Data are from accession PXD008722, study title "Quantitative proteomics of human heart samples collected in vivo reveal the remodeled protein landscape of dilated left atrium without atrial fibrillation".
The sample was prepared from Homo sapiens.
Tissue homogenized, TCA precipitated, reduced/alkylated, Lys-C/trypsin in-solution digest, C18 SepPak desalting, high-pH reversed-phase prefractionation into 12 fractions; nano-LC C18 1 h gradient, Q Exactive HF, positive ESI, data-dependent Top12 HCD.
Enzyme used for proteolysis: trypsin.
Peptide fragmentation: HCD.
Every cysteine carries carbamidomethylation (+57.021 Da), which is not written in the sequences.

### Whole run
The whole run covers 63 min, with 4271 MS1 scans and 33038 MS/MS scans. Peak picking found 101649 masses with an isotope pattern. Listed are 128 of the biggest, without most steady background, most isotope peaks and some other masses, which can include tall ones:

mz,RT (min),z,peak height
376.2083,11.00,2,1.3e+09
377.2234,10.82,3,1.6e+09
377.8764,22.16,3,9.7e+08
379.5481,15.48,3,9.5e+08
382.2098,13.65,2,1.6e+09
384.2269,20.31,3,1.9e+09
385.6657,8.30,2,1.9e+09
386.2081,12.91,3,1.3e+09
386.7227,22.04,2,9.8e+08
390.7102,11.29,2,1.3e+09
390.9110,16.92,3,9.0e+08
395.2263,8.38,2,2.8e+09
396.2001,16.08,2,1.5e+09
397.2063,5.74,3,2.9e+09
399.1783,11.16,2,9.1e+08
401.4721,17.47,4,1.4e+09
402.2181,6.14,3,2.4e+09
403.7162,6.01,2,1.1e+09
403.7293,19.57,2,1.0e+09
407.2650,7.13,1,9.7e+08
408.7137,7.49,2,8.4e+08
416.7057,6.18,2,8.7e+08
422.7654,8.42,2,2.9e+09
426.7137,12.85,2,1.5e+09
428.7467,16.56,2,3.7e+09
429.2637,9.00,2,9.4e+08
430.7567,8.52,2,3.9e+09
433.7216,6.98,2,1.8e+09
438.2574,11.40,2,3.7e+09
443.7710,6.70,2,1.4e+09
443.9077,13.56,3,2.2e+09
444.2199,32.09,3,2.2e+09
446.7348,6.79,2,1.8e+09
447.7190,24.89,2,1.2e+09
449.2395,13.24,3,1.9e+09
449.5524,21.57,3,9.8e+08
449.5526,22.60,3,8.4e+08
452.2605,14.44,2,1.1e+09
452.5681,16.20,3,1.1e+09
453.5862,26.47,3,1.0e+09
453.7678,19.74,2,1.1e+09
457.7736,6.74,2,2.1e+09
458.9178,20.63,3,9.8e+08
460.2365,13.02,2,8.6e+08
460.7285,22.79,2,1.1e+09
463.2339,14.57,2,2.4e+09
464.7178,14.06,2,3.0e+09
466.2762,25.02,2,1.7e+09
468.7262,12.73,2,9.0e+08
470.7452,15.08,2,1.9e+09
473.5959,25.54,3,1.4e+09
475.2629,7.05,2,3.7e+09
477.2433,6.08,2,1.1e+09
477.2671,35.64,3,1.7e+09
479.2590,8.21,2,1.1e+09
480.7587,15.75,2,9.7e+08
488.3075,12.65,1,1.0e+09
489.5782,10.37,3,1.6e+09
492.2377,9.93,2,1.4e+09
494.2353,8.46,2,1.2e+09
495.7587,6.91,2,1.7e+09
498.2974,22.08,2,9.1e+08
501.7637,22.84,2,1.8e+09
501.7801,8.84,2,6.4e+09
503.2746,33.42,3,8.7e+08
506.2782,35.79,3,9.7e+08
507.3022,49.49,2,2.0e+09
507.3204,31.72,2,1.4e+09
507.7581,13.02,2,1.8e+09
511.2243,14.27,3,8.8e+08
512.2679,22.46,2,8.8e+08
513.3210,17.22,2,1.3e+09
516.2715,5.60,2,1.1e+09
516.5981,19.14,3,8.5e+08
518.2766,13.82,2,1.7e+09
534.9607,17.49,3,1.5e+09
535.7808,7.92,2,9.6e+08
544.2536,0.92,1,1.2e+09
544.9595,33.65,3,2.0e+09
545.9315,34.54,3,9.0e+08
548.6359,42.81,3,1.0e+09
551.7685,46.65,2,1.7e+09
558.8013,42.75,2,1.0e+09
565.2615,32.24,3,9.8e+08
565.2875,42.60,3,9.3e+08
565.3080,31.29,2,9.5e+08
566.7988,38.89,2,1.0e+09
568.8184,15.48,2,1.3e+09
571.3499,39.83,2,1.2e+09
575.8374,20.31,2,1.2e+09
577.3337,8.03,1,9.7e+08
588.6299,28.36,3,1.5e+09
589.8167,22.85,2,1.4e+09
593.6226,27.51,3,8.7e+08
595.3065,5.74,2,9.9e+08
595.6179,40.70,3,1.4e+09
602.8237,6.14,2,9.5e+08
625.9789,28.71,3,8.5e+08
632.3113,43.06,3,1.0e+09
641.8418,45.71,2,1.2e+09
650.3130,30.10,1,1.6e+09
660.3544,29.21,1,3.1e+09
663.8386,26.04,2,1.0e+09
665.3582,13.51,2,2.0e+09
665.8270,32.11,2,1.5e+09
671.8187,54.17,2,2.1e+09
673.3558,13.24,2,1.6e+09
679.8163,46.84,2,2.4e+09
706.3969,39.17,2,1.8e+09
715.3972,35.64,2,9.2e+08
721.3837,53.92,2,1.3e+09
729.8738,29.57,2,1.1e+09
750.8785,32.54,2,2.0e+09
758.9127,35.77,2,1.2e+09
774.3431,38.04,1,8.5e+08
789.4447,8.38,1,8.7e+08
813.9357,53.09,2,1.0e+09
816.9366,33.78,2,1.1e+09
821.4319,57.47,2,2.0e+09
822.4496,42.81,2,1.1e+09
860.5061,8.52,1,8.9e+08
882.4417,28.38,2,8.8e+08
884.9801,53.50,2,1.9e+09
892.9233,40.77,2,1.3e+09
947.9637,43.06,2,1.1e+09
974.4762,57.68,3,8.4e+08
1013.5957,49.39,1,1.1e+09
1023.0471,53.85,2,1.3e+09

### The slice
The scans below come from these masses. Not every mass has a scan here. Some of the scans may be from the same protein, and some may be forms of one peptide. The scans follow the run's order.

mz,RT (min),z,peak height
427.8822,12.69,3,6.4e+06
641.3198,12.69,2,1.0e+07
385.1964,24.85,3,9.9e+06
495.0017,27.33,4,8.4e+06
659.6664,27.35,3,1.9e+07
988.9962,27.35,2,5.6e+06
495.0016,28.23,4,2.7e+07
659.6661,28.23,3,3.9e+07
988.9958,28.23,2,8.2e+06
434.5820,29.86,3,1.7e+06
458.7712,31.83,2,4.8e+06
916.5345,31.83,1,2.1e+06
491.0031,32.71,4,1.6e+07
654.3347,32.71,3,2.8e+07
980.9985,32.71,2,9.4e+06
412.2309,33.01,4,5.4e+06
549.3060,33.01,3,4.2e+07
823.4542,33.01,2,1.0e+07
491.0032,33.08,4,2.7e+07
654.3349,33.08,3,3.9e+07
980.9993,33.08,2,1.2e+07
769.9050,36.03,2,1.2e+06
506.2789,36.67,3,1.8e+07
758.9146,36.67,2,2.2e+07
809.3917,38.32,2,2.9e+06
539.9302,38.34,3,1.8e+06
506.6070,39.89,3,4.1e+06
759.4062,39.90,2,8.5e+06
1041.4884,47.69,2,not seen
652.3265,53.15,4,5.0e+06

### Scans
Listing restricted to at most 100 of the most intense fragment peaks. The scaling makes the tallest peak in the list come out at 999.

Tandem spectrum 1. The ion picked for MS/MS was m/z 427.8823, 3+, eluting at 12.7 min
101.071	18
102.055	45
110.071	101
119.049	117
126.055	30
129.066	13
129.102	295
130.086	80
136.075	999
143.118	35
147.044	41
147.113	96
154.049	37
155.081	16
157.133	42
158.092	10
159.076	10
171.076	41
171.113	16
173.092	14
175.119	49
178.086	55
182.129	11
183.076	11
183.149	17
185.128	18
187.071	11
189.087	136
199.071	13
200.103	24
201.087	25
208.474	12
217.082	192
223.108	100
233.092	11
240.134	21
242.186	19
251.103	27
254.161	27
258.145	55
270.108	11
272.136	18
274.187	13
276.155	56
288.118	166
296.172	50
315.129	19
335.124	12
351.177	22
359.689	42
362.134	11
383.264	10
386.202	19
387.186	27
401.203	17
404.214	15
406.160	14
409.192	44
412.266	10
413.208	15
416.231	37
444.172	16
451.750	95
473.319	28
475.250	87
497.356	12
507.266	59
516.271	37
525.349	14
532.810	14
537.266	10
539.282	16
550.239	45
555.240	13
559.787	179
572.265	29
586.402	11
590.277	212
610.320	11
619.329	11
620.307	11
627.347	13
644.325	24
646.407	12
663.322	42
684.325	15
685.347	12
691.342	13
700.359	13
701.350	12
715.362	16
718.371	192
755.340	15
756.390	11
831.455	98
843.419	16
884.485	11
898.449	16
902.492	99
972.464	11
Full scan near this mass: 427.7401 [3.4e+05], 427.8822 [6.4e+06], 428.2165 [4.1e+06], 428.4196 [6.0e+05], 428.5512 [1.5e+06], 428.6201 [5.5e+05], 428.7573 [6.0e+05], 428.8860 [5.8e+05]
Fragment ions:
imm. Y: 136.075
y1-H2O: 129.102
y5: 590.277
y6: 718.371
internal-SE: 217.082
y10²⁺: 559.787
internal-SEA: 288.118
internal-SE-CO: 189.087
a2: 223.108
y8: 902.492
y7: 831.455
y1: 147.113
y8²⁺: 451.750
y4: 475.250
y1-NH3: 130.086
y9-H2O²⁺: 507.266
y2: 276.155
y2-H2O: 258.145
imm. E: 102.055
internal-AL-CO: 157.133
y6²⁺: 359.689
y7²⁺: 416.231
y9²⁺: 516.271
y5-H2O: 572.265
b2: 251.103
y3-NH3: 387.186
internal-EA: 201.087
internal-AQ: 200.103
y6-NH3²⁺: 351.177
y3-H2O: 386.202
internal-LK: 242.186
internal-DAQ: 315.129
imm. Q: 101.071
internal-AL: 185.128
internal-SEAL: 401.203
internal-DAQE: 444.172
y3: 404.214
internal-EA-CO: 173.092
y6-H2O: 700.359
internal-SE-H2O: 199.071
y6-NH3: 701.350
y8-H2O: 884.485
b3-H2O: 362.134
internal-SEA-H2O: 270.108
b2-H2O: 233.092
internal-EA-H2O: 183.076
internal-DA: 187.071
internal-DA-CO: 159.076
Best candidate: YSEALKDAQEK (99%)
From: Tropomyosin alpha-1 chain (TPM1, P09493) (or a close relative)

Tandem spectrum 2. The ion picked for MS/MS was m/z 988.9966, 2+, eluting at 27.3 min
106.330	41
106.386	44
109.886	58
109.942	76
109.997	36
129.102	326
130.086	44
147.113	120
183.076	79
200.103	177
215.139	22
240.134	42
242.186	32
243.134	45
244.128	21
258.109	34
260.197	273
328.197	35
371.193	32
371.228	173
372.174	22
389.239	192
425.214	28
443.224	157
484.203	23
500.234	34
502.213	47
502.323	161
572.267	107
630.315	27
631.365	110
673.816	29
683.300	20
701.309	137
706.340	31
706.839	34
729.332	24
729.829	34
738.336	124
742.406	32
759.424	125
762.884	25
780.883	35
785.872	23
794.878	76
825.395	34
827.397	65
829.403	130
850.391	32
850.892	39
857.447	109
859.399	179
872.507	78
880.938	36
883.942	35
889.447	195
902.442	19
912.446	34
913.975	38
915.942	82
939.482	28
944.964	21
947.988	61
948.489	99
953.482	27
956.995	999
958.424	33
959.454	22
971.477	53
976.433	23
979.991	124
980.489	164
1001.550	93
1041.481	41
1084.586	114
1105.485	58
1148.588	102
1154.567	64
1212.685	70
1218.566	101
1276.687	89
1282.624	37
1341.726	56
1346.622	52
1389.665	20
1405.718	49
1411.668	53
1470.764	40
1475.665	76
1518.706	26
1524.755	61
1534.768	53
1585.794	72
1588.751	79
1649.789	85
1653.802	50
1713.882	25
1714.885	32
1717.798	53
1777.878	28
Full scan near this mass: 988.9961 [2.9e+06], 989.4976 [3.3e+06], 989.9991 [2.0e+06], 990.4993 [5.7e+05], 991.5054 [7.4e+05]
Fragment ions:
prec-CH4SO²⁺: 956.995
y1-H2O: 129.102
y2: 260.197
y14²⁺: 889.447
y3: 389.239
b14²⁺: 859.399
b2: 200.103
y3-H2O: 371.228
prec-NH3²⁺: 980.489
y4: 502.323
b4: 443.224
b6: 701.309
b7: 829.403
y6: 759.424
b12²⁺: 738.336
prec-H2O²⁺: 979.991
y1: 147.113
y9-CH4SO: 1084.586
y5: 631.365
y14-CH4SO²⁺: 857.447
b5: 572.267
y9: 1148.588
b10: 1218.566
y8: 1001.550
y10: 1276.687
y13: 1649.789
b15²⁺: 915.942
b2-NH3: 183.076
b13: 1588.751
y7: 872.507
b13²⁺: 794.878
b12: 1475.665
y13-CH4SO: 1585.794
y10-CH4SO: 1212.685
b10-CH4SO: 1154.567
b13-CH4SO: 1524.755
b9: 1105.485
y11-CH4SO: 1341.726
b12-CH4SO: 1411.668
b14: 1717.798
y12: 1534.768
b11: 1346.622
b14-CH4SO: 1653.802
y11: 1405.718
internal-KDEE: 502.213
internal-EI: 243.134
y1-NH3: 130.086
b9-CH4SO: 1041.481
y12-CH4SO: 1470.764
b14-NH3²⁺: 850.892
b11-CH4SO: 1282.624
y14-NH3²⁺: 880.938
b3: 328.197
internal-QE: 258.109
internal-EIQE: 500.234
b8-CH4SO: 912.446
y13²⁺: 825.395
b12-NH3²⁺: 729.829
b8-H2O: 958.424
internal-EIQ: 371.193
b14-H2O²⁺: 850.391
y2-H2O: 242.186
y14-CH4SO M+1: 1714.885
b11²⁺: 673.816
y14: 1777.878
b4-H2O: 425.214
y15²⁺: 953.482
y14-CH4SO: 1713.882
b12-H2O²⁺: 729.332
b13-H2O²⁺: 785.872
b8: 976.433
internal-EI-CO: 215.139
internal-EIQ[Deamidated]: 372.174
y15-NH3²⁺: 944.964
internal-KD: 244.128
b6-H2O: 683.300
Best candidate: AQKDEEKM[Oxidation]EIQEIQ[Deamidated]LK (99%)
From: Tropomyosin alpha-1 chain (TPM1, P09493)

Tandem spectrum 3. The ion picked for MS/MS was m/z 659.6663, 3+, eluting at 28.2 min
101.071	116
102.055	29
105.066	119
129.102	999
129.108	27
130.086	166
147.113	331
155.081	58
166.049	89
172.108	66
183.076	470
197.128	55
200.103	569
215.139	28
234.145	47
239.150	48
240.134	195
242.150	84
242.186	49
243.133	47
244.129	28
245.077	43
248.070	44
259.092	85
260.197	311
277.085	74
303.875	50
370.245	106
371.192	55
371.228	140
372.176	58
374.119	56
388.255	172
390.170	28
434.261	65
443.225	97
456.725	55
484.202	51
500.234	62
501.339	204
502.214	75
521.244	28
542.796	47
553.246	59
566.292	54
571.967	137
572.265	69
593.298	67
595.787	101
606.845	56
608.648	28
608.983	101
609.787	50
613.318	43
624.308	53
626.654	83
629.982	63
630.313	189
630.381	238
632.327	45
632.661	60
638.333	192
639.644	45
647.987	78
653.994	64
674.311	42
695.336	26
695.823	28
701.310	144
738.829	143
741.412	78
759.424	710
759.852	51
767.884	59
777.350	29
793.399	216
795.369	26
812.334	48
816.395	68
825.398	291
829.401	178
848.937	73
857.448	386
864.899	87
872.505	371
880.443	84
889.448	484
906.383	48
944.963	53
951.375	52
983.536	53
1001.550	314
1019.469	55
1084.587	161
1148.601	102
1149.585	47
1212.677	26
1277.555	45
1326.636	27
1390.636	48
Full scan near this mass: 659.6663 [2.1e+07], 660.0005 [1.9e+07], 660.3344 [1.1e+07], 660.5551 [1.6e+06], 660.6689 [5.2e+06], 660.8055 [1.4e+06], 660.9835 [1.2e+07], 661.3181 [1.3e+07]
The same neutral mass as scan 2, at another charge. A modification may sit on another residue here, which would move the fragments between the two sites. The peaks in common include that scan's b7, y1, y2, y6, y7, y8, y13²⁺ and y14²⁺.
Fragment ions:
y1-H2O: 129.102
y6: 759.424
b2: 200.103
y14²⁺: 889.448
b2-NH3: 183.076
y14-CH4SO²⁺: 857.448
y7: 872.505
y1: 147.113
y8: 1001.550
y2: 260.197
y13²⁺: 825.398
y5: 630.381
y13-CH4SO²⁺: 793.399
y4: 501.339
prec-CH4SO³⁺: 638.333
b7: 829.401
y3: 388.255
y1-NH3: 130.086
y9-CH4SO: 1084.587
b6: 701.310
b12²⁺: 738.829
y3-NH3: 371.228
imm. Q: 101.071
y3-H2O: 370.245
b4: 443.225
internal-EE: 259.092
y14-H2O²⁺: 880.443
internal-IQ: 242.150
y6-H2O: 741.412
internal-KDEE: 502.214
internal-M[Oxidation]E: 277.085
b5: 572.265
y13-H2O²⁺: 816.395
y14³⁺: 593.298
a2: 172.108
prec-NH3³⁺: 653.994
internal-Q[Deamidated]EIQ: 500.234
y12²⁺: 767.884
b9²⁺: 553.246
internal-EIQ[Deamidated]: 372.176
internal-DEE: 374.119
internal-EIQ: 371.192
y15-NH3²⁺: 944.963
y8-H2O: 983.536
b10²⁺: 609.787
y2-H2O: 242.186
internal-EI: 243.133
internal-DE: 245.077
b11²⁺: 674.311
imm. E: 102.055
internal-EI-CO: 215.139
internal-KD: 244.129
internal-M[Oxidation]EI: 390.170
y10-CH4SO: 1212.677
b13²⁺: 795.369
Best candidate: AQKDEEKM[Oxidation]EIQ[Deamidated]EIQLK (99%)
From: Tropomyosin alpha-1 chain (TPM1, P09493)

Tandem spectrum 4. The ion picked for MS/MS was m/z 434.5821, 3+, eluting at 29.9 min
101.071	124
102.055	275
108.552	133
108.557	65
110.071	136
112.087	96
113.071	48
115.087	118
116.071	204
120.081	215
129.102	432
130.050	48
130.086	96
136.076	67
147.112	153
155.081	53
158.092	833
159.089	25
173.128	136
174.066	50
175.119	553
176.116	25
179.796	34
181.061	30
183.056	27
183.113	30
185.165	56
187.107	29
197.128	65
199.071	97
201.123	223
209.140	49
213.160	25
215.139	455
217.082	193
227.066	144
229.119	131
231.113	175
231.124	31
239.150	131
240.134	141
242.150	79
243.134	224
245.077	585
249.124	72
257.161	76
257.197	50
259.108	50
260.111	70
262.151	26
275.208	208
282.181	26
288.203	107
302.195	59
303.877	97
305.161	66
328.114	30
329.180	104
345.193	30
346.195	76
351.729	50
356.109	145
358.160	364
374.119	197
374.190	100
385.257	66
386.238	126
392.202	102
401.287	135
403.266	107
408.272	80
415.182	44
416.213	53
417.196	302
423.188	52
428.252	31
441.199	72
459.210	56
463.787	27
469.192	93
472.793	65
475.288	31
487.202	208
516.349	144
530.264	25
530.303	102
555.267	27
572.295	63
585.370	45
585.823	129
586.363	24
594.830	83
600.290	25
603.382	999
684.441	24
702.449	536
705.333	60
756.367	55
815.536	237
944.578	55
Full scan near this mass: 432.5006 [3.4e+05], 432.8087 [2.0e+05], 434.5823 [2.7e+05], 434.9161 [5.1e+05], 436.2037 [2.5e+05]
Fragment ions:
y5: 603.382
y6: 702.449
a2: 215.139
y1-H2O: 129.102
b3: 358.160
imm. E: 102.055
y7: 815.536
b2: 243.134
y2: 275.208
b4: 487.202
internal-EDE: 374.119
y1: 147.112
internal-EDE-H2O: 356.109
y4: 516.349
y10-H2O²⁺: 585.823
y3-NH3: 386.238
imm. Q: 101.071
y3: 403.266
internal-SLQ: 329.180
y9²⁺: 530.303
y1-NH3: 130.086
b4-H2O: 469.192
y10²⁺: 594.830
y7²⁺: 408.272
y3-H2O: 385.257
y8²⁺: 472.793
a5: 572.295
y5²⁺: 302.195
a4: 459.210
y8: 944.578
y2-H2O: 257.197
y6²⁺: 351.729
y5-H2O: 585.370
internal-VSLQ: 428.252
y8-H2O²⁺: 463.787
b5: 600.290
y5-NH3: 586.363
y6-H2O: 684.441
Best candidate: LEDELVSLQKK (99%)
From: Tropomyosin alpha-1 chain (TPM1, P09493)

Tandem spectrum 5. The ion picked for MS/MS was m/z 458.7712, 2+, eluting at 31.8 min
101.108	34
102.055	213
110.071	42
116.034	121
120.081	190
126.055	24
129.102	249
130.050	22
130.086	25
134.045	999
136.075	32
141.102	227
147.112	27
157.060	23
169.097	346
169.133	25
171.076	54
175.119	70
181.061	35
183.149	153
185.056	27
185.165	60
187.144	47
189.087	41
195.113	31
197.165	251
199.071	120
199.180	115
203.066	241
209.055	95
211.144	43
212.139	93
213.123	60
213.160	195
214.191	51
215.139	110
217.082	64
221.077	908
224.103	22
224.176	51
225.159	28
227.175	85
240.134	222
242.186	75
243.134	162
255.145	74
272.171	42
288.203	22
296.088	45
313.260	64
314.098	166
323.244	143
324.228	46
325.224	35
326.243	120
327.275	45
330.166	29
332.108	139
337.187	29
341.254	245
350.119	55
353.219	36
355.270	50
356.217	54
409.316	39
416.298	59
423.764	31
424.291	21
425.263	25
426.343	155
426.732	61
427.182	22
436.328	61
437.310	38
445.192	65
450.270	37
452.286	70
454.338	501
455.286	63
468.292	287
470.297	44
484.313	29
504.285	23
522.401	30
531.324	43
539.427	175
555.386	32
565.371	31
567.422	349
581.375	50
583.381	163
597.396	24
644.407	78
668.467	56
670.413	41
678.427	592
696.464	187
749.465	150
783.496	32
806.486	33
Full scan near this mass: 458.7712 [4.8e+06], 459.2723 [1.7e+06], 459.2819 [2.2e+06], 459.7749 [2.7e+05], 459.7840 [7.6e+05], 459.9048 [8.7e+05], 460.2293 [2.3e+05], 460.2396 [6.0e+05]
Fragment ions:
y1: 134.045
y2: 221.077
b4: 454.338
b5: 567.422
b3: 341.254
y2-H2O: 203.066
imm. E: 102.055
b6: 696.464
a5: 539.427
a4: 426.343
b3-H2O: 323.244
y3-H2O: 332.108
y1-H2O: 116.034
internal-LVI: 326.243
b2: 242.186
y4-H2O: 445.192
a3: 313.260
internal-VIIE: 455.286
b4-H2O: 436.328
a6: 668.467
y3: 350.119
internal-IIE: 356.217
b2-H2O: 224.176
a2: 214.191
b3-NH3: 324.228
b4-NH3: 437.310
a1: 101.108
b7: 783.496
internal-IES: 330.166
b2-NH3: 225.159
Best candidate: KLVIIESD (99%)
From: Tropomyosin alpha-1 chain (TPM1, P09493)

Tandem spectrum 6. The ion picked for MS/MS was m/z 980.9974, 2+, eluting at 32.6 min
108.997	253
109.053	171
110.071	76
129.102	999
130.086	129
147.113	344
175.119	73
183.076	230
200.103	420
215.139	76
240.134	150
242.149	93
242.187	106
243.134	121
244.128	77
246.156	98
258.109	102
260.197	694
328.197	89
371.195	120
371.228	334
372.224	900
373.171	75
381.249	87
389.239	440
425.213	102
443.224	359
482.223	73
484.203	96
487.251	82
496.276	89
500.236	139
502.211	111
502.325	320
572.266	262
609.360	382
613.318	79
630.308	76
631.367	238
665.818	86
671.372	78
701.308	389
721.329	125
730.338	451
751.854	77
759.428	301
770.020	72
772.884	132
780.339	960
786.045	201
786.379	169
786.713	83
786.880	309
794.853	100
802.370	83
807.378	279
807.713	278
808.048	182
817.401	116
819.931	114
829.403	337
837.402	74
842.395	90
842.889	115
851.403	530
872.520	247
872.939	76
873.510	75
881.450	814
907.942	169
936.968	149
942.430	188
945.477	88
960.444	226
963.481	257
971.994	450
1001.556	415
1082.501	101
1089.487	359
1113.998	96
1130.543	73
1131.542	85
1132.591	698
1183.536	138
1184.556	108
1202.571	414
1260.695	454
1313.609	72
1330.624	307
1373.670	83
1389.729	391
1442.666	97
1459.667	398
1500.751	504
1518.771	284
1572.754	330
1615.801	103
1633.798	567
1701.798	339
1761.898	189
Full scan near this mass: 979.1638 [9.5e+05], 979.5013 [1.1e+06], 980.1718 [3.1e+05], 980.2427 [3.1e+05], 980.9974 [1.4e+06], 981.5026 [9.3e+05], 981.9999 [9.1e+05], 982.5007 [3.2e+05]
Compared with scan 3, this peptide measures about 16.00 Da lighter. Shared peaks include scan 3's b4, b5, b6, b7, y1, y2, y6 and y8. Shifted by that mass, divided by the ion's charge: that scan's y13²⁺ to 817.401, y14²⁺ to 881.450.
Fragment ions:
y1-H2O: 129.102
y14²⁺: 881.450
y9: 1132.591
y2: 260.197
y13: 1633.798
b14²⁺: 851.403
y12-H2O: 1500.751
y10: 1260.695
b12²⁺: 730.338
prec-H2O²⁺: 971.994
y3: 389.239
b2: 200.103
y8: 1001.556
b10: 1202.571
b12: 1459.667
y11: 1389.729
b6: 701.308
b9: 1089.487
b4: 443.224
y1: 147.113
b14: 1701.798
b7: 829.403
y3-H2O: 371.228
b13: 1572.754
y4: 502.325
b13²⁺: 786.880
b11: 1330.624
y6: 759.428
y12: 1518.771
b5: 572.266
y5: 631.367
b2-NH3: 183.076
b8: 960.444
y14: 1761.898
b8-H2O: 942.430
b15²⁺: 907.942
y15-NH3²⁺: 936.968
internal-EIQE: 500.236
y1-NH3: 130.086
b12-H2O²⁺: 721.329
internal-EI: 243.134
internal-EIQ: 371.195
y13²⁺: 817.401
b14-NH3²⁺: 842.889
internal-KDEE: 502.211
b10-H2O: 1184.556
y2-H2O: 242.187
y13-H2O: 1615.801
b4-H2O: 425.213
internal-QE: 258.109
internal-IQ: 242.149
b14-H2O²⁺: 842.395
b3: 328.197
y15²⁺: 945.477
b11²⁺: 665.818
internal-KD: 244.128
y14-NH3²⁺: 872.939
internal-EI-CO: 215.139
internal-KDE: 373.171
b11-NH3: 1313.609
Best candidate: AQKDEEKMEIQEIQ[Deamidated]LK (99%)
From: Tropomyosin alpha-1 chain (TPM1, P09493)

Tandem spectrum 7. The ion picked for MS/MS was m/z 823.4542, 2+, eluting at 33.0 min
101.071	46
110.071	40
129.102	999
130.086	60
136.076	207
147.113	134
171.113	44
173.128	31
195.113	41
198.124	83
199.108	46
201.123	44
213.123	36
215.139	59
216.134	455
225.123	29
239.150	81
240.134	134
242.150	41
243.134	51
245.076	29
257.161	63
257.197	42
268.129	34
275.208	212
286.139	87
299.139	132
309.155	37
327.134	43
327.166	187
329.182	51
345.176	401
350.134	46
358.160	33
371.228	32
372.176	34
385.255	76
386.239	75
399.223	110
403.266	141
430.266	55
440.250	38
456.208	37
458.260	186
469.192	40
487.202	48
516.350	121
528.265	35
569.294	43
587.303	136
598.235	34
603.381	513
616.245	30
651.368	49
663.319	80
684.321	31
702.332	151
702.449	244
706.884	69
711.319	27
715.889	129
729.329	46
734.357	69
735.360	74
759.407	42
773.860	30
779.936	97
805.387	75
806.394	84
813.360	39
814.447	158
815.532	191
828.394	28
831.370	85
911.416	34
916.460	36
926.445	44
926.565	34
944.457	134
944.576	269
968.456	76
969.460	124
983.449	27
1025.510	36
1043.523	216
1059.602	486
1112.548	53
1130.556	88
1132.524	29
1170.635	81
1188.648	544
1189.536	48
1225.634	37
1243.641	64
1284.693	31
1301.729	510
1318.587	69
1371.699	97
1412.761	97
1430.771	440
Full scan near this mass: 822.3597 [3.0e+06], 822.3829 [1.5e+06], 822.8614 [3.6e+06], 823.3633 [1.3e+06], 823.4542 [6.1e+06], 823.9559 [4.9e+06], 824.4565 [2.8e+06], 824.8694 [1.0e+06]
Relative to scan 4, this peptide measures about 344.17 Da heavier. Recurring here: scan 4's y1, y2, y3, y4, y5, y6, y7 and y8. Shifted by that mass: scan 4's b2 to 587.303 (b5 here), b3 to 702.332 (b6 here), b4 to 831.370 (b7 here), b5 to 944.457 (b8 here).
Fragment ions:
y1-H2O: 129.102
y10: 1188.648
y5: 603.381
y11: 1301.729
y9: 1059.602
b2: 216.134
y12: 1430.771
b3: 345.176
y8: 944.576
y6: 702.449
b9: 1043.523
y2: 275.208
y7: 815.532
b3-H2O: 327.166
b4: 458.260
prec-H2O²⁺: 814.447
b6: 702.332
y3: 403.266
b5: 587.303
y1: 147.113
b8: 944.457
y12²⁺: 715.889
y4: 516.350
y13²⁺: 779.936
b12: 1371.699
y12-H2O: 1412.761
b10: 1130.556
b7: 831.370
b2-H2O: 198.124
y10-H2O: 1170.635
y3-H2O: 385.255
y3-NH3: 386.239
y12-H2O²⁺: 706.884
b11: 1243.641
internal-QK: 257.161
y1-NH3: 130.086
internal-Q[Deamidated]L-CO: 215.139
a4: 430.266
b10-H2O: 1112.548
internal-Q[Deamidated]L: 243.134
internal-SLQ: 329.182
y11²⁺: 651.368
internal-Q[Deamidated]LED: 487.202
imm. Q: 101.071
b2-NH3: 199.108
b8-H2O: 926.445
internal-SL: 201.123
b5-H2O: 569.294
y2-H2O: 257.197
internal-LQ: 242.150
b7-H2O: 813.360
b4-H2O: 440.250
b11-H2O: 1225.634
b9-H2O: 1025.510
a8: 916.460
y8-H2O: 926.565
internal-Q[Deamidated]LE: 372.176
internal-LED: 358.160
internal-KQ[Deamidated]L: 371.228
y11-NH3: 1284.693
b6-H2O: 684.321
internal-SL-CO: 173.128
internal-ED: 245.076
Best candidate: SKQ[Deamidated]LEDELVSLQKK (99%)
From: Tropomyosin alpha-1 chain (TPM1, P09493)

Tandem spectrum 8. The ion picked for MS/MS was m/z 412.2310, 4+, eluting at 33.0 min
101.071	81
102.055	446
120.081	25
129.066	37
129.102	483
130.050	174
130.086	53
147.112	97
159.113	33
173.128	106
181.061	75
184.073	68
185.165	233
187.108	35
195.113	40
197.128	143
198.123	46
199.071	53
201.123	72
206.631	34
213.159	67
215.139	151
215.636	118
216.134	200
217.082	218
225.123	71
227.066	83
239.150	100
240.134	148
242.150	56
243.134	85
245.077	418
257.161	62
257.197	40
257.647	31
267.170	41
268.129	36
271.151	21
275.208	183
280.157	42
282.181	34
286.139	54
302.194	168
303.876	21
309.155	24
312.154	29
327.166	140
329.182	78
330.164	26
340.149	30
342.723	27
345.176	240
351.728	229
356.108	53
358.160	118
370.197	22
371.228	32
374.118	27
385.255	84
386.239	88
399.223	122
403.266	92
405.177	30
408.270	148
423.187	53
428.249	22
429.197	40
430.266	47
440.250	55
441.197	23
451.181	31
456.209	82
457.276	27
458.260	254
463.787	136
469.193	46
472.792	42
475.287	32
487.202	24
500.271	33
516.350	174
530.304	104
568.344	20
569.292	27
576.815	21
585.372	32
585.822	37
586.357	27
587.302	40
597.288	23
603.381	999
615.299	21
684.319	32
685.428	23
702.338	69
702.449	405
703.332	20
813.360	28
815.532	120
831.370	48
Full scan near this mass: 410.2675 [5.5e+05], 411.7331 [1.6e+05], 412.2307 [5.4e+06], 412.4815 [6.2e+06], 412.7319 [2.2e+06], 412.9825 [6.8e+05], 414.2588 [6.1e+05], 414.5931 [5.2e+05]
The same neutral mass as scan 7, at another charge and at about the same time. Recurring here: that scan's b7, y1, y2, y3, y4, y5, y6 and y7.
Fragment ions:
y5: 603.381
y1-H2O: 129.102
imm. E: 102.055
internal-ED: 245.077
y6: 702.449
b4: 458.260
b3: 345.176
internal-LV-CO: 185.165
y6²⁺: 351.728
internal-ED-CO: 217.082
b2: 216.134
y2: 275.208
y4: 516.350
y5²⁺: 302.194
internal-Q[Deamidated]L-CO: 215.139
y7²⁺: 408.270
b3-H2O: 327.166
y8-H2O²⁺: 463.787
y7: 815.532
internal-LED: 358.160
internal-SL-CO: 173.128
y9²⁺: 530.304
y1: 147.112
y3: 403.266
y3-NH3: 386.239
internal-Q[Deamidated]L: 243.134
y3-H2O: 385.255
internal-ED-H2O: 227.066
imm. Q: 101.071
internal-SLQ: 329.182
internal-SL: 201.123
internal-LV: 213.159
internal-QK: 257.161
internal-LQ: 242.150
b4-H2O: 440.250
y1-NH3: 130.086
internal-EDE-H2O: 356.108
b7: 831.370
a4: 430.266
b2-H2O: 198.123
y8²⁺: 472.792
b5: 587.302
y2-H2O: 257.197
y10-H2O²⁺: 585.822
internal-VS: 187.108
internal-VS-CO: 159.113
internal-KQ[Deamidated]LE: 500.271
internal-KQ[Deamidated]L: 371.228
y5-H2O: 585.372
b6-H2O: 684.319
internal-LED-H2O: 340.149
b7-H2O: 813.360
internal-EDE: 374.118
internal-SLQK: 457.276
b5-H2O: 569.292
y5-NH3: 586.357
y6-H2O²⁺: 342.723
internal-Q[Deamidated]LED: 487.202
y6-NH3: 685.428
internal-VSLQ: 428.249
Best candidate: SKQ[Deamidated]LEDELVSLQKK (99%)
From: Tropomyosin alpha-1 chain (TPM1, P09493)

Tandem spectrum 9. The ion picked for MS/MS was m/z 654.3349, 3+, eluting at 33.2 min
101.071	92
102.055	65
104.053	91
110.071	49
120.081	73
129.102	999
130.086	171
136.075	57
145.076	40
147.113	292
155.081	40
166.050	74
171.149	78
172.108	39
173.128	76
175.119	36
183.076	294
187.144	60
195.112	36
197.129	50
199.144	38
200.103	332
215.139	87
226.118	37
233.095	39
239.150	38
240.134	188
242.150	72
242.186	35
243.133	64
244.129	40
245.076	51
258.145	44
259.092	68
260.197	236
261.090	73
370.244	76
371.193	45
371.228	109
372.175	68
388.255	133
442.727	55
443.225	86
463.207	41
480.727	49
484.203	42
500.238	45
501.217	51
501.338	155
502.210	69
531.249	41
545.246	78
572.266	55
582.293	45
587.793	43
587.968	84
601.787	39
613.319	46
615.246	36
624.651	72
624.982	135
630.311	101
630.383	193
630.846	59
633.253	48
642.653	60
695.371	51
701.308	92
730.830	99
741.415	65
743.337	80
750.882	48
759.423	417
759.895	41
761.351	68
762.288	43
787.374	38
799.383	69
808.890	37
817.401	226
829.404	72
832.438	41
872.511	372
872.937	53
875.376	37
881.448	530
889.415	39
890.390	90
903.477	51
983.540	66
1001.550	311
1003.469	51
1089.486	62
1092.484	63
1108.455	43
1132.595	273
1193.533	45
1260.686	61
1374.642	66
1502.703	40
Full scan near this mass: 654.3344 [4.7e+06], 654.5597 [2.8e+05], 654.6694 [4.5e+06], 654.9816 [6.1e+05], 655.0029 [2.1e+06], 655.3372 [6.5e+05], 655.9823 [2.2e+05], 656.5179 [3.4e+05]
The same neutral mass as scan 6, in a different charge state. A modification may sit on another residue here, which would move the fragments between the two sites. Shared peaks include that scan's y1, y2, y6, y8, y9, y10, y13²⁺ and y14²⁺.
Fragment ions:
y1-H2O: 129.102
y14²⁺: 881.448
y6: 759.423
y7: 872.511
b2: 200.103
y8: 1001.550
b2-NH3: 183.076
y1: 147.113
y9: 1132.595
y2: 260.197
y13²⁺: 817.401
y5: 630.383
internal-EK-H2O: 240.134
y1-NH3: 130.086
y4: 501.338
y3: 388.255
y3-NH3: 371.228
b12²⁺: 730.830
b6: 701.308
imm. Q: 101.071
imm. M: 104.053
internal-EI-CO: 215.139
b4: 443.225
y14³⁺: 587.968
b9²⁺: 545.246
y3-H2O: 370.244
internal-ME: 261.090
internal-IQ: 242.150
b7: 829.404
internal-KDEE: 502.210
internal-EIQ[Deamidated]: 372.175
internal-EE: 259.092
y8-H2O: 983.540
y6-H2O: 741.415
imm. E: 102.055
internal-EI: 243.133
b9: 1089.486
y10: 1260.686
y10²⁺: 630.846
b5: 572.266
y14-NH3²⁺: 872.937
y11²⁺: 695.371
internal-EIQ[Deamidated]E: 501.217
internal-DE: 245.076
b8²⁺: 480.727
y12-H2O²⁺: 750.882
internal-EIQ: 371.193
internal-Q[Deamidated]EIQ: 500.238
internal-EK: 258.145
y12²⁺: 759.895
internal-KD: 244.129
a2: 172.108
internal-ME-CO: 233.095
b10²⁺: 601.787
b13²⁺: 787.374
y13-NH3²⁺: 808.890
y2-H2O: 242.186
Best candidate: AQKDEEKMEIQ[Deamidated]EIQLK (99%)
From: Tropomyosin alpha-1 chain (TPM1, P09493)

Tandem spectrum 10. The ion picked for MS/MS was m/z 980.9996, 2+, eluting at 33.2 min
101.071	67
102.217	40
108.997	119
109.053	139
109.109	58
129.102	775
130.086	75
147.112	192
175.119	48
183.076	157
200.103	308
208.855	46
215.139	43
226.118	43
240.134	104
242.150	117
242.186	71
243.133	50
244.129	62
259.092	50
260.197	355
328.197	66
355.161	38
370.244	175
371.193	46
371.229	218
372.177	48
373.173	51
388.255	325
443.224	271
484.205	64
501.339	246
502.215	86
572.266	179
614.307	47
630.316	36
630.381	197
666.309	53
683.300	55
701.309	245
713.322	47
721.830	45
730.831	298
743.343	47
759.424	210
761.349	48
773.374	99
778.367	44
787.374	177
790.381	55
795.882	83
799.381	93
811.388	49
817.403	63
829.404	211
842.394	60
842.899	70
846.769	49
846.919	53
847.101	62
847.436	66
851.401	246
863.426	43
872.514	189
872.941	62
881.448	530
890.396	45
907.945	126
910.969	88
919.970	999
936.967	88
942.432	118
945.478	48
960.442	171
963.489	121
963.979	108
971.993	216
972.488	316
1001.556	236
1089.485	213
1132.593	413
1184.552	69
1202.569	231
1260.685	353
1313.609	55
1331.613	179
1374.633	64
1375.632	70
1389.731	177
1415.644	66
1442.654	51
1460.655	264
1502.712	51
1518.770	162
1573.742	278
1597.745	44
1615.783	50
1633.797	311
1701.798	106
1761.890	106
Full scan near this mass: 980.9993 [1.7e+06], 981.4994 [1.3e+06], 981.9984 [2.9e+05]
The same neutral mass as scan 9, in a different charge state and at about the same time. Shared peaks include that scan's y5, y6, y7, y8, y9, y10, y13²⁺ and y14²⁺.
Fragment ions:
y1-H2O: 129.102
y14²⁺: 881.448
y9: 1132.593
y2: 260.197
y10: 1260.685
y3: 388.255
prec-NH3²⁺: 972.488
y13: 1633.797
b2: 200.103
b12²⁺: 730.831
b13: 1573.742
b4: 443.224
b12: 1460.655
b14²⁺: 851.401
y4: 501.339
b6: 701.309
y8: 1001.556
b10: 1202.569
y3-NH3: 371.229
prec-H2O²⁺: 971.993
b9: 1089.485
b7: 829.404
y6: 759.424
y5: 630.381
y1: 147.112
y7: 872.514
b5: 572.266
b11: 1331.613
b13²⁺: 787.374
y11: 1389.731
y3-H2O: 370.244
b8: 960.442
y12: 1518.770
b2-NH3: 183.076
b15²⁺: 907.945
b8-H2O: 942.432
internal-IQ: 242.150
b14: 1701.798
y14: 1761.890
y15-NH3²⁺: 936.967
internal-KDEE: 502.215
y1-NH3: 130.086
y2-H2O: 242.186
b14-H2O²⁺ M+1: 842.899
b10-H2O: 1184.552
imm. Q: 101.071
b3: 328.197
y13²⁺: 817.403
y14-NH3²⁺: 872.941
internal-KD: 244.129
b14-H2O²⁺: 842.394
b6-H2O: 683.300
b11-H2O: 1313.609
b11²⁺: 666.309
b12-H2O: 1442.654
internal-KDE: 373.173
internal-EE: 259.092
y13-H2O: 1615.783
internal-EI: 243.133
b7-H2O: 811.388
y15²⁺: 945.478
internal-EIQ[Deamidated]: 372.177
internal-EIQ: 371.193
b12-H2O²⁺: 721.830
b13-H2O²⁺: 778.367
internal-EI-CO: 215.139
internal-KDE-H2O: 355.161
Best candidate: AQKDEEKMEIQ[Deamidated]EIQLK (99%)
From: Tropomyosin alpha-1 chain (TPM1, P09493)

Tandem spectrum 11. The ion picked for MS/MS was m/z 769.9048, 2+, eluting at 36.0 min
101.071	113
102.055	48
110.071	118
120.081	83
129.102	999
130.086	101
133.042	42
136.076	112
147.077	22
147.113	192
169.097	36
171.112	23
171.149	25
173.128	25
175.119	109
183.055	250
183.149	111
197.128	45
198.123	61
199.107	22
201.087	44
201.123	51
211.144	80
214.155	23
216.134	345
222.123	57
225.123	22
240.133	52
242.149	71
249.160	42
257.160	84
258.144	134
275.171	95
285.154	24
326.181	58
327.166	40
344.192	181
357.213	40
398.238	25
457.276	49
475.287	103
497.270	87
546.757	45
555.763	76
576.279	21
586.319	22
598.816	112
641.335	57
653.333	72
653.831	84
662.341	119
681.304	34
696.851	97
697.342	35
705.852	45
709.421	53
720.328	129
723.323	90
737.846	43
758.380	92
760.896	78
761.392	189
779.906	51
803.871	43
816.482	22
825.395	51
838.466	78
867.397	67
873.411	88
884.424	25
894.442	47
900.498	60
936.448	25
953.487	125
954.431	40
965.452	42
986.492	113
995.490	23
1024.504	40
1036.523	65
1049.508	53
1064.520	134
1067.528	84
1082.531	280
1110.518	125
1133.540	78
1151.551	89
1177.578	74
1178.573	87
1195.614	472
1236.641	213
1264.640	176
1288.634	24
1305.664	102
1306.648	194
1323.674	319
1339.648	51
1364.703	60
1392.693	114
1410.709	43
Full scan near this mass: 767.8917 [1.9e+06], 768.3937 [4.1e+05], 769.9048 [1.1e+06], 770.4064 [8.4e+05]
Against scan 7, the neutral mass is about 107.10 Da lighter. The peaks in common include that scan's b2 and y1. Moved by the same mass, divided by the ion's charge: scan 7's y12 to 1323.674 (y11 here), y12²⁺ to 662.341 (y11²⁺ here).
Fragment ions:
y1-H2O: 129.102
y10: 1195.614
b2: 216.134
y11: 1323.674
y9: 1082.531
a11: 1236.641
y11-NH3: 1306.648
y1: 147.113
prec-NH3²⁺: 761.392
b3: 344.192
b11: 1264.640
y2-NH3: 258.144
b9: 1064.520
y8: 953.487
y11²⁺: 662.341
b12: 1392.693
imm. Q: 101.071
y4: 475.287
y11-H2O: 1305.664
y1-NH3: 130.086
b12²⁺: 696.851
y2: 275.171
b6: 723.323
b10: 1151.551
y2-H2O: 257.160
y11-NH3²⁺: 653.831
b10-H2O: 1133.540
prec-H2O²⁺: 760.896
y11-H2O²⁺: 653.333
internal-QL: 242.149
a9: 1036.523
b2-H2O: 198.123
a12: 1364.703
b3-H2O: 326.181
internal-SL: 201.123
b4: 457.276
imm. E: 102.055
b8: 965.452
b3-NH3: 327.166
internal-SL-CO: 173.128
internal-QL-CO: 214.155
y7: 816.482
b5: 586.319
b2-NH3: 199.107
b10²⁺: 576.279
Best candidate: SKQLEDELVSLQK with a sodium ion in place of a proton (+21.982 Da); the site is not settled (90%)
From: Tropomyosin alpha-1 chain (TPM1, P09493)

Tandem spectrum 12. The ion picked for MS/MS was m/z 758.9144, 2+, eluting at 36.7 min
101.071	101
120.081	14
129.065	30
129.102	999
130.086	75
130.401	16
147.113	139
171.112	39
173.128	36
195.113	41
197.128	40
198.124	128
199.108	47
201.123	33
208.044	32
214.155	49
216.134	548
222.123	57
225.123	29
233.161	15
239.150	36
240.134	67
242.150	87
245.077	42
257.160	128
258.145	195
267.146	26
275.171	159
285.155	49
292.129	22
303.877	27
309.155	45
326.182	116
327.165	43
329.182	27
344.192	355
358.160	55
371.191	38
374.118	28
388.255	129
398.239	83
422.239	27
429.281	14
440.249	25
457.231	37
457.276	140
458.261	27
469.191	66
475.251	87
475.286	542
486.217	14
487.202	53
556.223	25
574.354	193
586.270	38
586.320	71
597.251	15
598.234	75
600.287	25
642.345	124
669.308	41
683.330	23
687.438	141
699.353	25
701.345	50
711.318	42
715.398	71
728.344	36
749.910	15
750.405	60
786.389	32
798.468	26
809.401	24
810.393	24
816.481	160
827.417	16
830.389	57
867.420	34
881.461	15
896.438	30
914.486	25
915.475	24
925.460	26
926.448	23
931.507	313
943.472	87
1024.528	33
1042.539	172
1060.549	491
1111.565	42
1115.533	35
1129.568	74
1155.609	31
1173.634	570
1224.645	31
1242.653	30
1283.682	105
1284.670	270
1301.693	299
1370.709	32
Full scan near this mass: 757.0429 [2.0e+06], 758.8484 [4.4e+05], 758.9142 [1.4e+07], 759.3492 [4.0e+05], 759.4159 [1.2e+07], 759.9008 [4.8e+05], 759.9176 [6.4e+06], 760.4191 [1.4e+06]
Compared with scan 11, the neutral mass is about 21.98 Da lighter. Recurring here: scan 11's b2, b3, b4, b5, y1, y2, y4 and y7. Shifted by that mass: scan 11's b6 to 701.345, b8 to 943.472, b9 to 1042.539, b10 to 1129.568, b11 to 1242.653.
Fragment ions:
y1-H2O: 129.102
y10: 1173.634
b2: 216.134
y4: 475.286
y9: 1060.549
b3: 344.192
y8: 931.507
y11: 1301.693
y11-NH3: 1284.670
y2-NH3: 258.145
y5: 574.354
b9: 1042.539
y7: 816.481
y2: 275.171
y6: 687.438
b4: 457.276
y1: 147.113
y3: 388.255
b2-H2O: 198.124
y2-H2O: 257.160
y11-H2O²⁺: 642.345
b3-H2O: 326.182
y11-H2O: 1283.682
imm. Q: 101.071
b8: 943.472
internal-QL: 242.150
y1-NH3: 130.086
b10: 1129.568
y12²⁺: 715.398
b5: 586.320
prec-NH3²⁺: 750.405
b7: 830.389
internal-LED: 358.160
internal-LEDE: 487.202
b6: 701.345
internal-QL-CO: 214.155
b2-NH3: 199.108
b3-NH3: 327.165
b10-H2O: 1111.565
internal-ED: 245.077
internal-QLE: 371.191
internal-DELV: 457.231
internal-SL-CO: 173.128
b9-H2O: 1024.528
internal-SL: 201.123
b12: 1370.709
b11-H2O: 1224.645
b11: 1242.653
internal-EDE: 374.118
internal-SLQ: 329.182
y4-NH3: 458.261
b8-H2O: 925.460
y7-H2O: 798.468
b4-NH3: 440.249
y8-NH3: 914.486
a8: 915.475
b6-H2O: 683.330
b8-NH3: 926.448
prec-H2O²⁺: 749.910
a4: 429.281
internal-QLED: 486.217
Best candidate: SKQLEDELVSLQK (99%)
From: Tropomyosin alpha-1 chain (TPM1, P09493)

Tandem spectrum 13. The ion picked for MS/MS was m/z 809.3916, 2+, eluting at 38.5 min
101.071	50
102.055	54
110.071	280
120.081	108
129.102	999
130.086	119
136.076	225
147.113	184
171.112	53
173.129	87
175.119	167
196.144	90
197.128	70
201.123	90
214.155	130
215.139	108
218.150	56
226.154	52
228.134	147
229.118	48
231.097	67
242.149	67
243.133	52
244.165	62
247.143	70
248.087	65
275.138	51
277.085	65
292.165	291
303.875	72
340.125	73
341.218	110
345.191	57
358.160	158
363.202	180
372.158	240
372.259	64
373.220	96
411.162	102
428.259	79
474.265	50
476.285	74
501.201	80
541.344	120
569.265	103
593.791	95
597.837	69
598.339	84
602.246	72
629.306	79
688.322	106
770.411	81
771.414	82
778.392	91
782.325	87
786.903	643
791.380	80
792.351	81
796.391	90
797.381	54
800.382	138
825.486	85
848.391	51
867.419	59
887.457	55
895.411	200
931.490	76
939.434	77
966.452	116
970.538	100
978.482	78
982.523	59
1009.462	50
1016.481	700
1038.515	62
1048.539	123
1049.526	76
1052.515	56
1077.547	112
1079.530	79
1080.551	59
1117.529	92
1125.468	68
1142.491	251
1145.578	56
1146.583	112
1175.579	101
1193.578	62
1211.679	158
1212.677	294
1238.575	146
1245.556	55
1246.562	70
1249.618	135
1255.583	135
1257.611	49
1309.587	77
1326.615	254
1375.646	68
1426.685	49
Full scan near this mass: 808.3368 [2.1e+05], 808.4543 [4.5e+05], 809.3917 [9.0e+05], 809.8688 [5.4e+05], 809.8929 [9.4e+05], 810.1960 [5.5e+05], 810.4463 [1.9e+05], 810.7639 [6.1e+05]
Fragment ions:
b2: 292.165
imm. H: 110.071
y12: 1326.615
y10: 1142.491
imm. Y: 136.076
b3: 363.202
internal-ELD: 358.160
prec-H2O²⁺: 800.382
y11: 1255.583
y5: 569.265
b10²⁺: 593.791
b11²⁺: 629.306
y12-NH3: 1309.587
b9: 1049.526
b4: 476.285
y10-NH3: 1125.468
y2: 248.087
b3-H2O: 345.191
imm. E: 102.055
y7: 797.381
b2-NH3: 275.138
b11: 1257.611
Best candidate: YKAISEELDHALND (99%)
From: Tropomyosin alpha-1 chain (TPM1, P09493) (or a close relative)

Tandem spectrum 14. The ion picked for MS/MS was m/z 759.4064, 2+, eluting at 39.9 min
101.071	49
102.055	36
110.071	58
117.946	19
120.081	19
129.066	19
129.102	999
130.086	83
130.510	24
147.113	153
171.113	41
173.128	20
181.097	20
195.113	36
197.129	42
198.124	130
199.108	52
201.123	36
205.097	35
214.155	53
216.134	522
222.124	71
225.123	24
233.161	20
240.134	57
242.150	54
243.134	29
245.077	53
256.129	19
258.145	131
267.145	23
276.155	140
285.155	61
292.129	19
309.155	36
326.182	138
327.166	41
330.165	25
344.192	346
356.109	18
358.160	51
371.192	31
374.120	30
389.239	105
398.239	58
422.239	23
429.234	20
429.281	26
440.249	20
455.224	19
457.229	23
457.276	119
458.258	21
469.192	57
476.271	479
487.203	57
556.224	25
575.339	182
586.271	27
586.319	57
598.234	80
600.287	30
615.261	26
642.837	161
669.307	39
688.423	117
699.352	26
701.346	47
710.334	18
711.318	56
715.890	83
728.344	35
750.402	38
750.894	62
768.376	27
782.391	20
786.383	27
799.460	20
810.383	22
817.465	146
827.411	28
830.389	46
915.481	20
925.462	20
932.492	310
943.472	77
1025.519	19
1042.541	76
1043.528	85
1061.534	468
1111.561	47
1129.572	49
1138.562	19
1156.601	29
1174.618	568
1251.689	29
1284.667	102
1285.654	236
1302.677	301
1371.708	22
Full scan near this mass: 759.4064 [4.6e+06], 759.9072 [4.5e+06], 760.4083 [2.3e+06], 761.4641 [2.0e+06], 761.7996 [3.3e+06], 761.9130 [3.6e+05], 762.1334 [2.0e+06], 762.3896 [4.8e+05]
Relative to scan 12, this peptide measures about 0.98 Da heavier. Shared peaks include scan 12's b4, b5, b6, b7, b8, b9, b10 and y1. Shifted by that mass: scan 12's b12 to 1371.708, y2 to 276.155, y3 to 389.239, y4 to 476.271, y5 to 575.339.
Fragment ions:
y1-H2O: 129.102
y10: 1174.618
b2: 216.134
y4: 476.271
y9: 1061.534
b3: 344.192
y8: 932.492
y11: 1302.677
y11-NH3: 1285.654
y5: 575.339
y11-H2O²⁺: 642.837
y1: 147.113
y7: 817.465
y2: 276.155
b3-H2O: 326.182
y2-H2O: 258.145
b2-H2O: 198.124
b4: 457.276
y6: 688.423
y3: 389.239
y11-H2O: 1284.667
y9-H2O: 1043.528
y12²⁺: 715.890
y1-NH3: 130.086
b8: 943.472
b9: 1042.541
prec-NH3²⁺: 750.894
b5: 586.319
internal-LEDE: 487.203
internal-QL: 242.150
internal-QL-CO: 214.155
internal-ED: 245.077
b2-NH3: 199.108
internal-LED: 358.160
b10: 1129.572
imm. Q: 101.071
b6: 701.346
b10-H2O: 1111.561
b7: 830.389
b3-NH3: 327.166
prec-H2O²⁺: 750.402
internal-SL: 201.123
imm. E: 102.055
internal-QLE: 371.192
internal-EDE: 374.120
internal-LE: 243.134
y10-H2O: 1156.601
a4: 429.281
internal-SLQ[Deamidated]: 330.165
internal-LE-H2O: 225.123
internal-DELV: 457.229
b12: 1371.708
y4-H2O: 458.258
internal-SL-CO: 173.128
b8-H2O: 925.462
b4-NH3: 440.249
a8: 915.481
y7-H2O: 799.460
internal-ELVS: 429.234
b9-NH3: 1025.519
internal-EDE-H2O: 356.109
Best candidate: SKQLEDELVSLQ[Deamidated]K (99%)
From: Tropomyosin alpha-1 chain (TPM1, P09493)

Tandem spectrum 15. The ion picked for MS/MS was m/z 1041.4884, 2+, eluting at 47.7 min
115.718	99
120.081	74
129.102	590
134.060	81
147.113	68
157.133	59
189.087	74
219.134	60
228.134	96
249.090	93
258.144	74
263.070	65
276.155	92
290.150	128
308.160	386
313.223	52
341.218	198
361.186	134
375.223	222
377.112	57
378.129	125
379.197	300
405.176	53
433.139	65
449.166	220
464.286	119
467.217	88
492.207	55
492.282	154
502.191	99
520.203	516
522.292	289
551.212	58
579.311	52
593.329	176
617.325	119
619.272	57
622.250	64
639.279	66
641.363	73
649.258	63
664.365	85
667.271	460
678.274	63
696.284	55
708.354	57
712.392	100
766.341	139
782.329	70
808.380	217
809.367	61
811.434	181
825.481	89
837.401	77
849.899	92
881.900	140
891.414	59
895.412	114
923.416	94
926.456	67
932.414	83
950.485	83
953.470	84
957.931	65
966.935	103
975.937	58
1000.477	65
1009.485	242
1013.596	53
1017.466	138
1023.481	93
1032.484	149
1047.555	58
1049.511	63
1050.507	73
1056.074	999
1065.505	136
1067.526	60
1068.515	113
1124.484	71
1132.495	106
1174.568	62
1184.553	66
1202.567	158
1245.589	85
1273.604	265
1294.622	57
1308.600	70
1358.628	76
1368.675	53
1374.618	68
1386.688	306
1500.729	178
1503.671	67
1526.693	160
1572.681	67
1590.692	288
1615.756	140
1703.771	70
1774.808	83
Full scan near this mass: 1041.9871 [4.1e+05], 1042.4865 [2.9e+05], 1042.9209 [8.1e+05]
Fragment ions: none
Best candidate: unassigned

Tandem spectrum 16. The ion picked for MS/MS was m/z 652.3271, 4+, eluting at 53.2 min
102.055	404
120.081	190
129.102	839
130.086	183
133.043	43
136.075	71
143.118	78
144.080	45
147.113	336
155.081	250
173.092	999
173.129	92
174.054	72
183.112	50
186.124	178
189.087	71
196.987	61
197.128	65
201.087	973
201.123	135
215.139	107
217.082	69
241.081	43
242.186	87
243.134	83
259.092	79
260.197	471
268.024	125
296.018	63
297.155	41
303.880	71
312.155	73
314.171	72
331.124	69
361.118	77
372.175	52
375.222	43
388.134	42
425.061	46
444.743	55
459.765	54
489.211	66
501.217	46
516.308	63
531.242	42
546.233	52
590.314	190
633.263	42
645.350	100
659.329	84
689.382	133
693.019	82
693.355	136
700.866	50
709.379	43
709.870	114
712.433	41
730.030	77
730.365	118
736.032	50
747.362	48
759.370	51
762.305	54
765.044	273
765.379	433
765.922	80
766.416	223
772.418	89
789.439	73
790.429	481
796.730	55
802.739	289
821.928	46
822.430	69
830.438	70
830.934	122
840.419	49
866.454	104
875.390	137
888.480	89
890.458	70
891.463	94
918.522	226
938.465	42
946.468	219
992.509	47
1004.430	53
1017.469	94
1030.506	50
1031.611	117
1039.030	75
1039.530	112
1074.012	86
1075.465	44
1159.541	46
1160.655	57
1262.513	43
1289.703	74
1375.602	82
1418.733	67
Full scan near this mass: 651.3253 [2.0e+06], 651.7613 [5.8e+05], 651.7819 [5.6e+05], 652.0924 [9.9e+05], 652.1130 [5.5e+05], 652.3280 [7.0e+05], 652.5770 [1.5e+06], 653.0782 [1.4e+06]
Fragment ions:
a2: 173.092
b2: 201.087
y1-H2O: 129.102
y7: 790.429
y2: 260.197
y20³⁺ M+1: 765.379
imm. E: 102.055
y1: 147.113
y21³⁺: 802.739
y20³⁺: 765.044
y8: 918.522
y13²⁺: 766.416
y16²⁺: 946.468
y5: 590.314
y1-NH3: 130.086
internal-GK: 186.124
b8: 875.390
y18³⁺ M+1: 693.355
internal-LS: 201.123
y6: 689.382
y14²⁺: 830.934
y9: 1031.611
y12²⁺: 709.870
y18²⁺ M+1: 1039.530
internal-EL-CO: 215.139
y15²⁺: 866.454
y11²⁺: 645.350
internal-LS-CO: 173.129
y7-H2O: 772.418
y2-H2O: 242.186
internal-EL: 243.134
y18³⁺: 693.019
internal-EE: 259.092
internal-CAE: 361.118
y18²⁺: 1039.030
y11: 1289.703
b3: 314.171
internal-SE-CO: 189.087
internal-SE: 217.082
internal-TNN[Deamidated]: 331.124
y14-H2O²⁺ M+1: 822.430
y12: 1418.733
internal-KCAE: 489.211
y9²⁺: 516.308
y10: 1160.655
y8²⁺: 459.765
internal-ELE: 372.175
y18-NH3²⁺: 1030.506
internal-LS-H2O: 183.112
y12-H2O²⁺: 700.866
y19³⁺: 736.032
y14-H2O²⁺: 821.928
internal-ELEE: 501.217
b10: 1075.465
y3: 375.222
internal-EE-H2O: 241.081
imm. C(cam): 133.043
internal-EEE: 388.134
Best candidate: AELSEGKCAELEEELKTVTNN[Deamidated]LK (95%)
From: Tropomyosin alpha-1 chain (TPM1, P09493)

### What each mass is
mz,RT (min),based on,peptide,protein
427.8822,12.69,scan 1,YSEALKDAQEK,TPM1 (or a close relative)
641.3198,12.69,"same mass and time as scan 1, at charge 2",YSEALKDAQEK,TPM1 (or a close relative)
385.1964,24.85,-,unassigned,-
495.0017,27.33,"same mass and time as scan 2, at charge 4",AQKDEEKM[Oxidation]EIQEIQ[Deamidated]LK,TPM1
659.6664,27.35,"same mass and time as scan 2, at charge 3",AQKDEEKM[Oxidation]EIQEIQ[Deamidated]LK,TPM1
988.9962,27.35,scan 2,AQKDEEKM[Oxidation]EIQEIQ[Deamidated]LK,TPM1
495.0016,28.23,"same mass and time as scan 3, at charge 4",AQKDEEKM[Oxidation]EIQ[Deamidated]EIQLK,TPM1
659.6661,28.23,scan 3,AQKDEEKM[Oxidation]EIQ[Deamidated]EIQLK,TPM1
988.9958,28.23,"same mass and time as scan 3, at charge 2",AQKDEEKM[Oxidation]EIQ[Deamidated]EIQLK,TPM1
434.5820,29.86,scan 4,LEDELVSLQKK,TPM1
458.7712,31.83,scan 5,KLVIIESD,TPM1
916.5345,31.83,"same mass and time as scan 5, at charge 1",KLVIIESD,TPM1
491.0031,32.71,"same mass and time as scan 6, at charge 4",AQKDEEKMEIQEIQ[Deamidated]LK,TPM1
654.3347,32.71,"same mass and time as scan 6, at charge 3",AQKDEEKMEIQEIQ[Deamidated]LK,TPM1
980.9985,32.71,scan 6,AQKDEEKMEIQEIQ[Deamidated]LK,TPM1
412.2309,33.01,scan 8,SKQ[Deamidated]LEDELVSLQKK,TPM1
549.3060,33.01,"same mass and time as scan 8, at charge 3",SKQ[Deamidated]LEDELVSLQKK,TPM1
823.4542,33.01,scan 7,SKQ[Deamidated]LEDELVSLQKK,TPM1
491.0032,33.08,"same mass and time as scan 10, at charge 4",AQKDEEKMEIQ[Deamidated]EIQLK,TPM1
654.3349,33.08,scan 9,AQKDEEKMEIQ[Deamidated]EIQLK,TPM1
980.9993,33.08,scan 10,AQKDEEKMEIQ[Deamidated]EIQLK,TPM1
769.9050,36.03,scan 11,SKQLEDELVSLQK with a sodium ion in place of a proton (+21.982 Da) (unlocalised),TPM1
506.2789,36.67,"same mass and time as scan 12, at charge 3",SKQLEDELVSLQK,TPM1
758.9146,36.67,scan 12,SKQLEDELVSLQK,TPM1
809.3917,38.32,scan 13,YKAISEELDHALND,TPM1 (or a close relative)
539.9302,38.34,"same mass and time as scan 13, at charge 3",YKAISEELDHALND,TPM1 (or a close relative)
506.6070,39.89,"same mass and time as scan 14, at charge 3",SKQLEDELVSLQ[Deamidated]K,TPM1
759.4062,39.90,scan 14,SKQLEDELVSLQ[Deamidated]K,TPM1
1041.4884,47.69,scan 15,unassigned,-
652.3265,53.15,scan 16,AELSEGKCAELEEELKTVTNN[Deamidated]LK,TPM1

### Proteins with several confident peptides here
- Scans 1, 2, 3, 4, 5, 6, 7, 8, 9, 10, 11, 12, 13, 14 and 16: 8 peptides of Tropomyosin alpha-1 chain (TPM1, P09493). These scans cover residues 36-49, 60-70, 134-149, 168-175, 183-205 and 267-280 of its 284 residues. 2 of the peptides could also come from a close relative.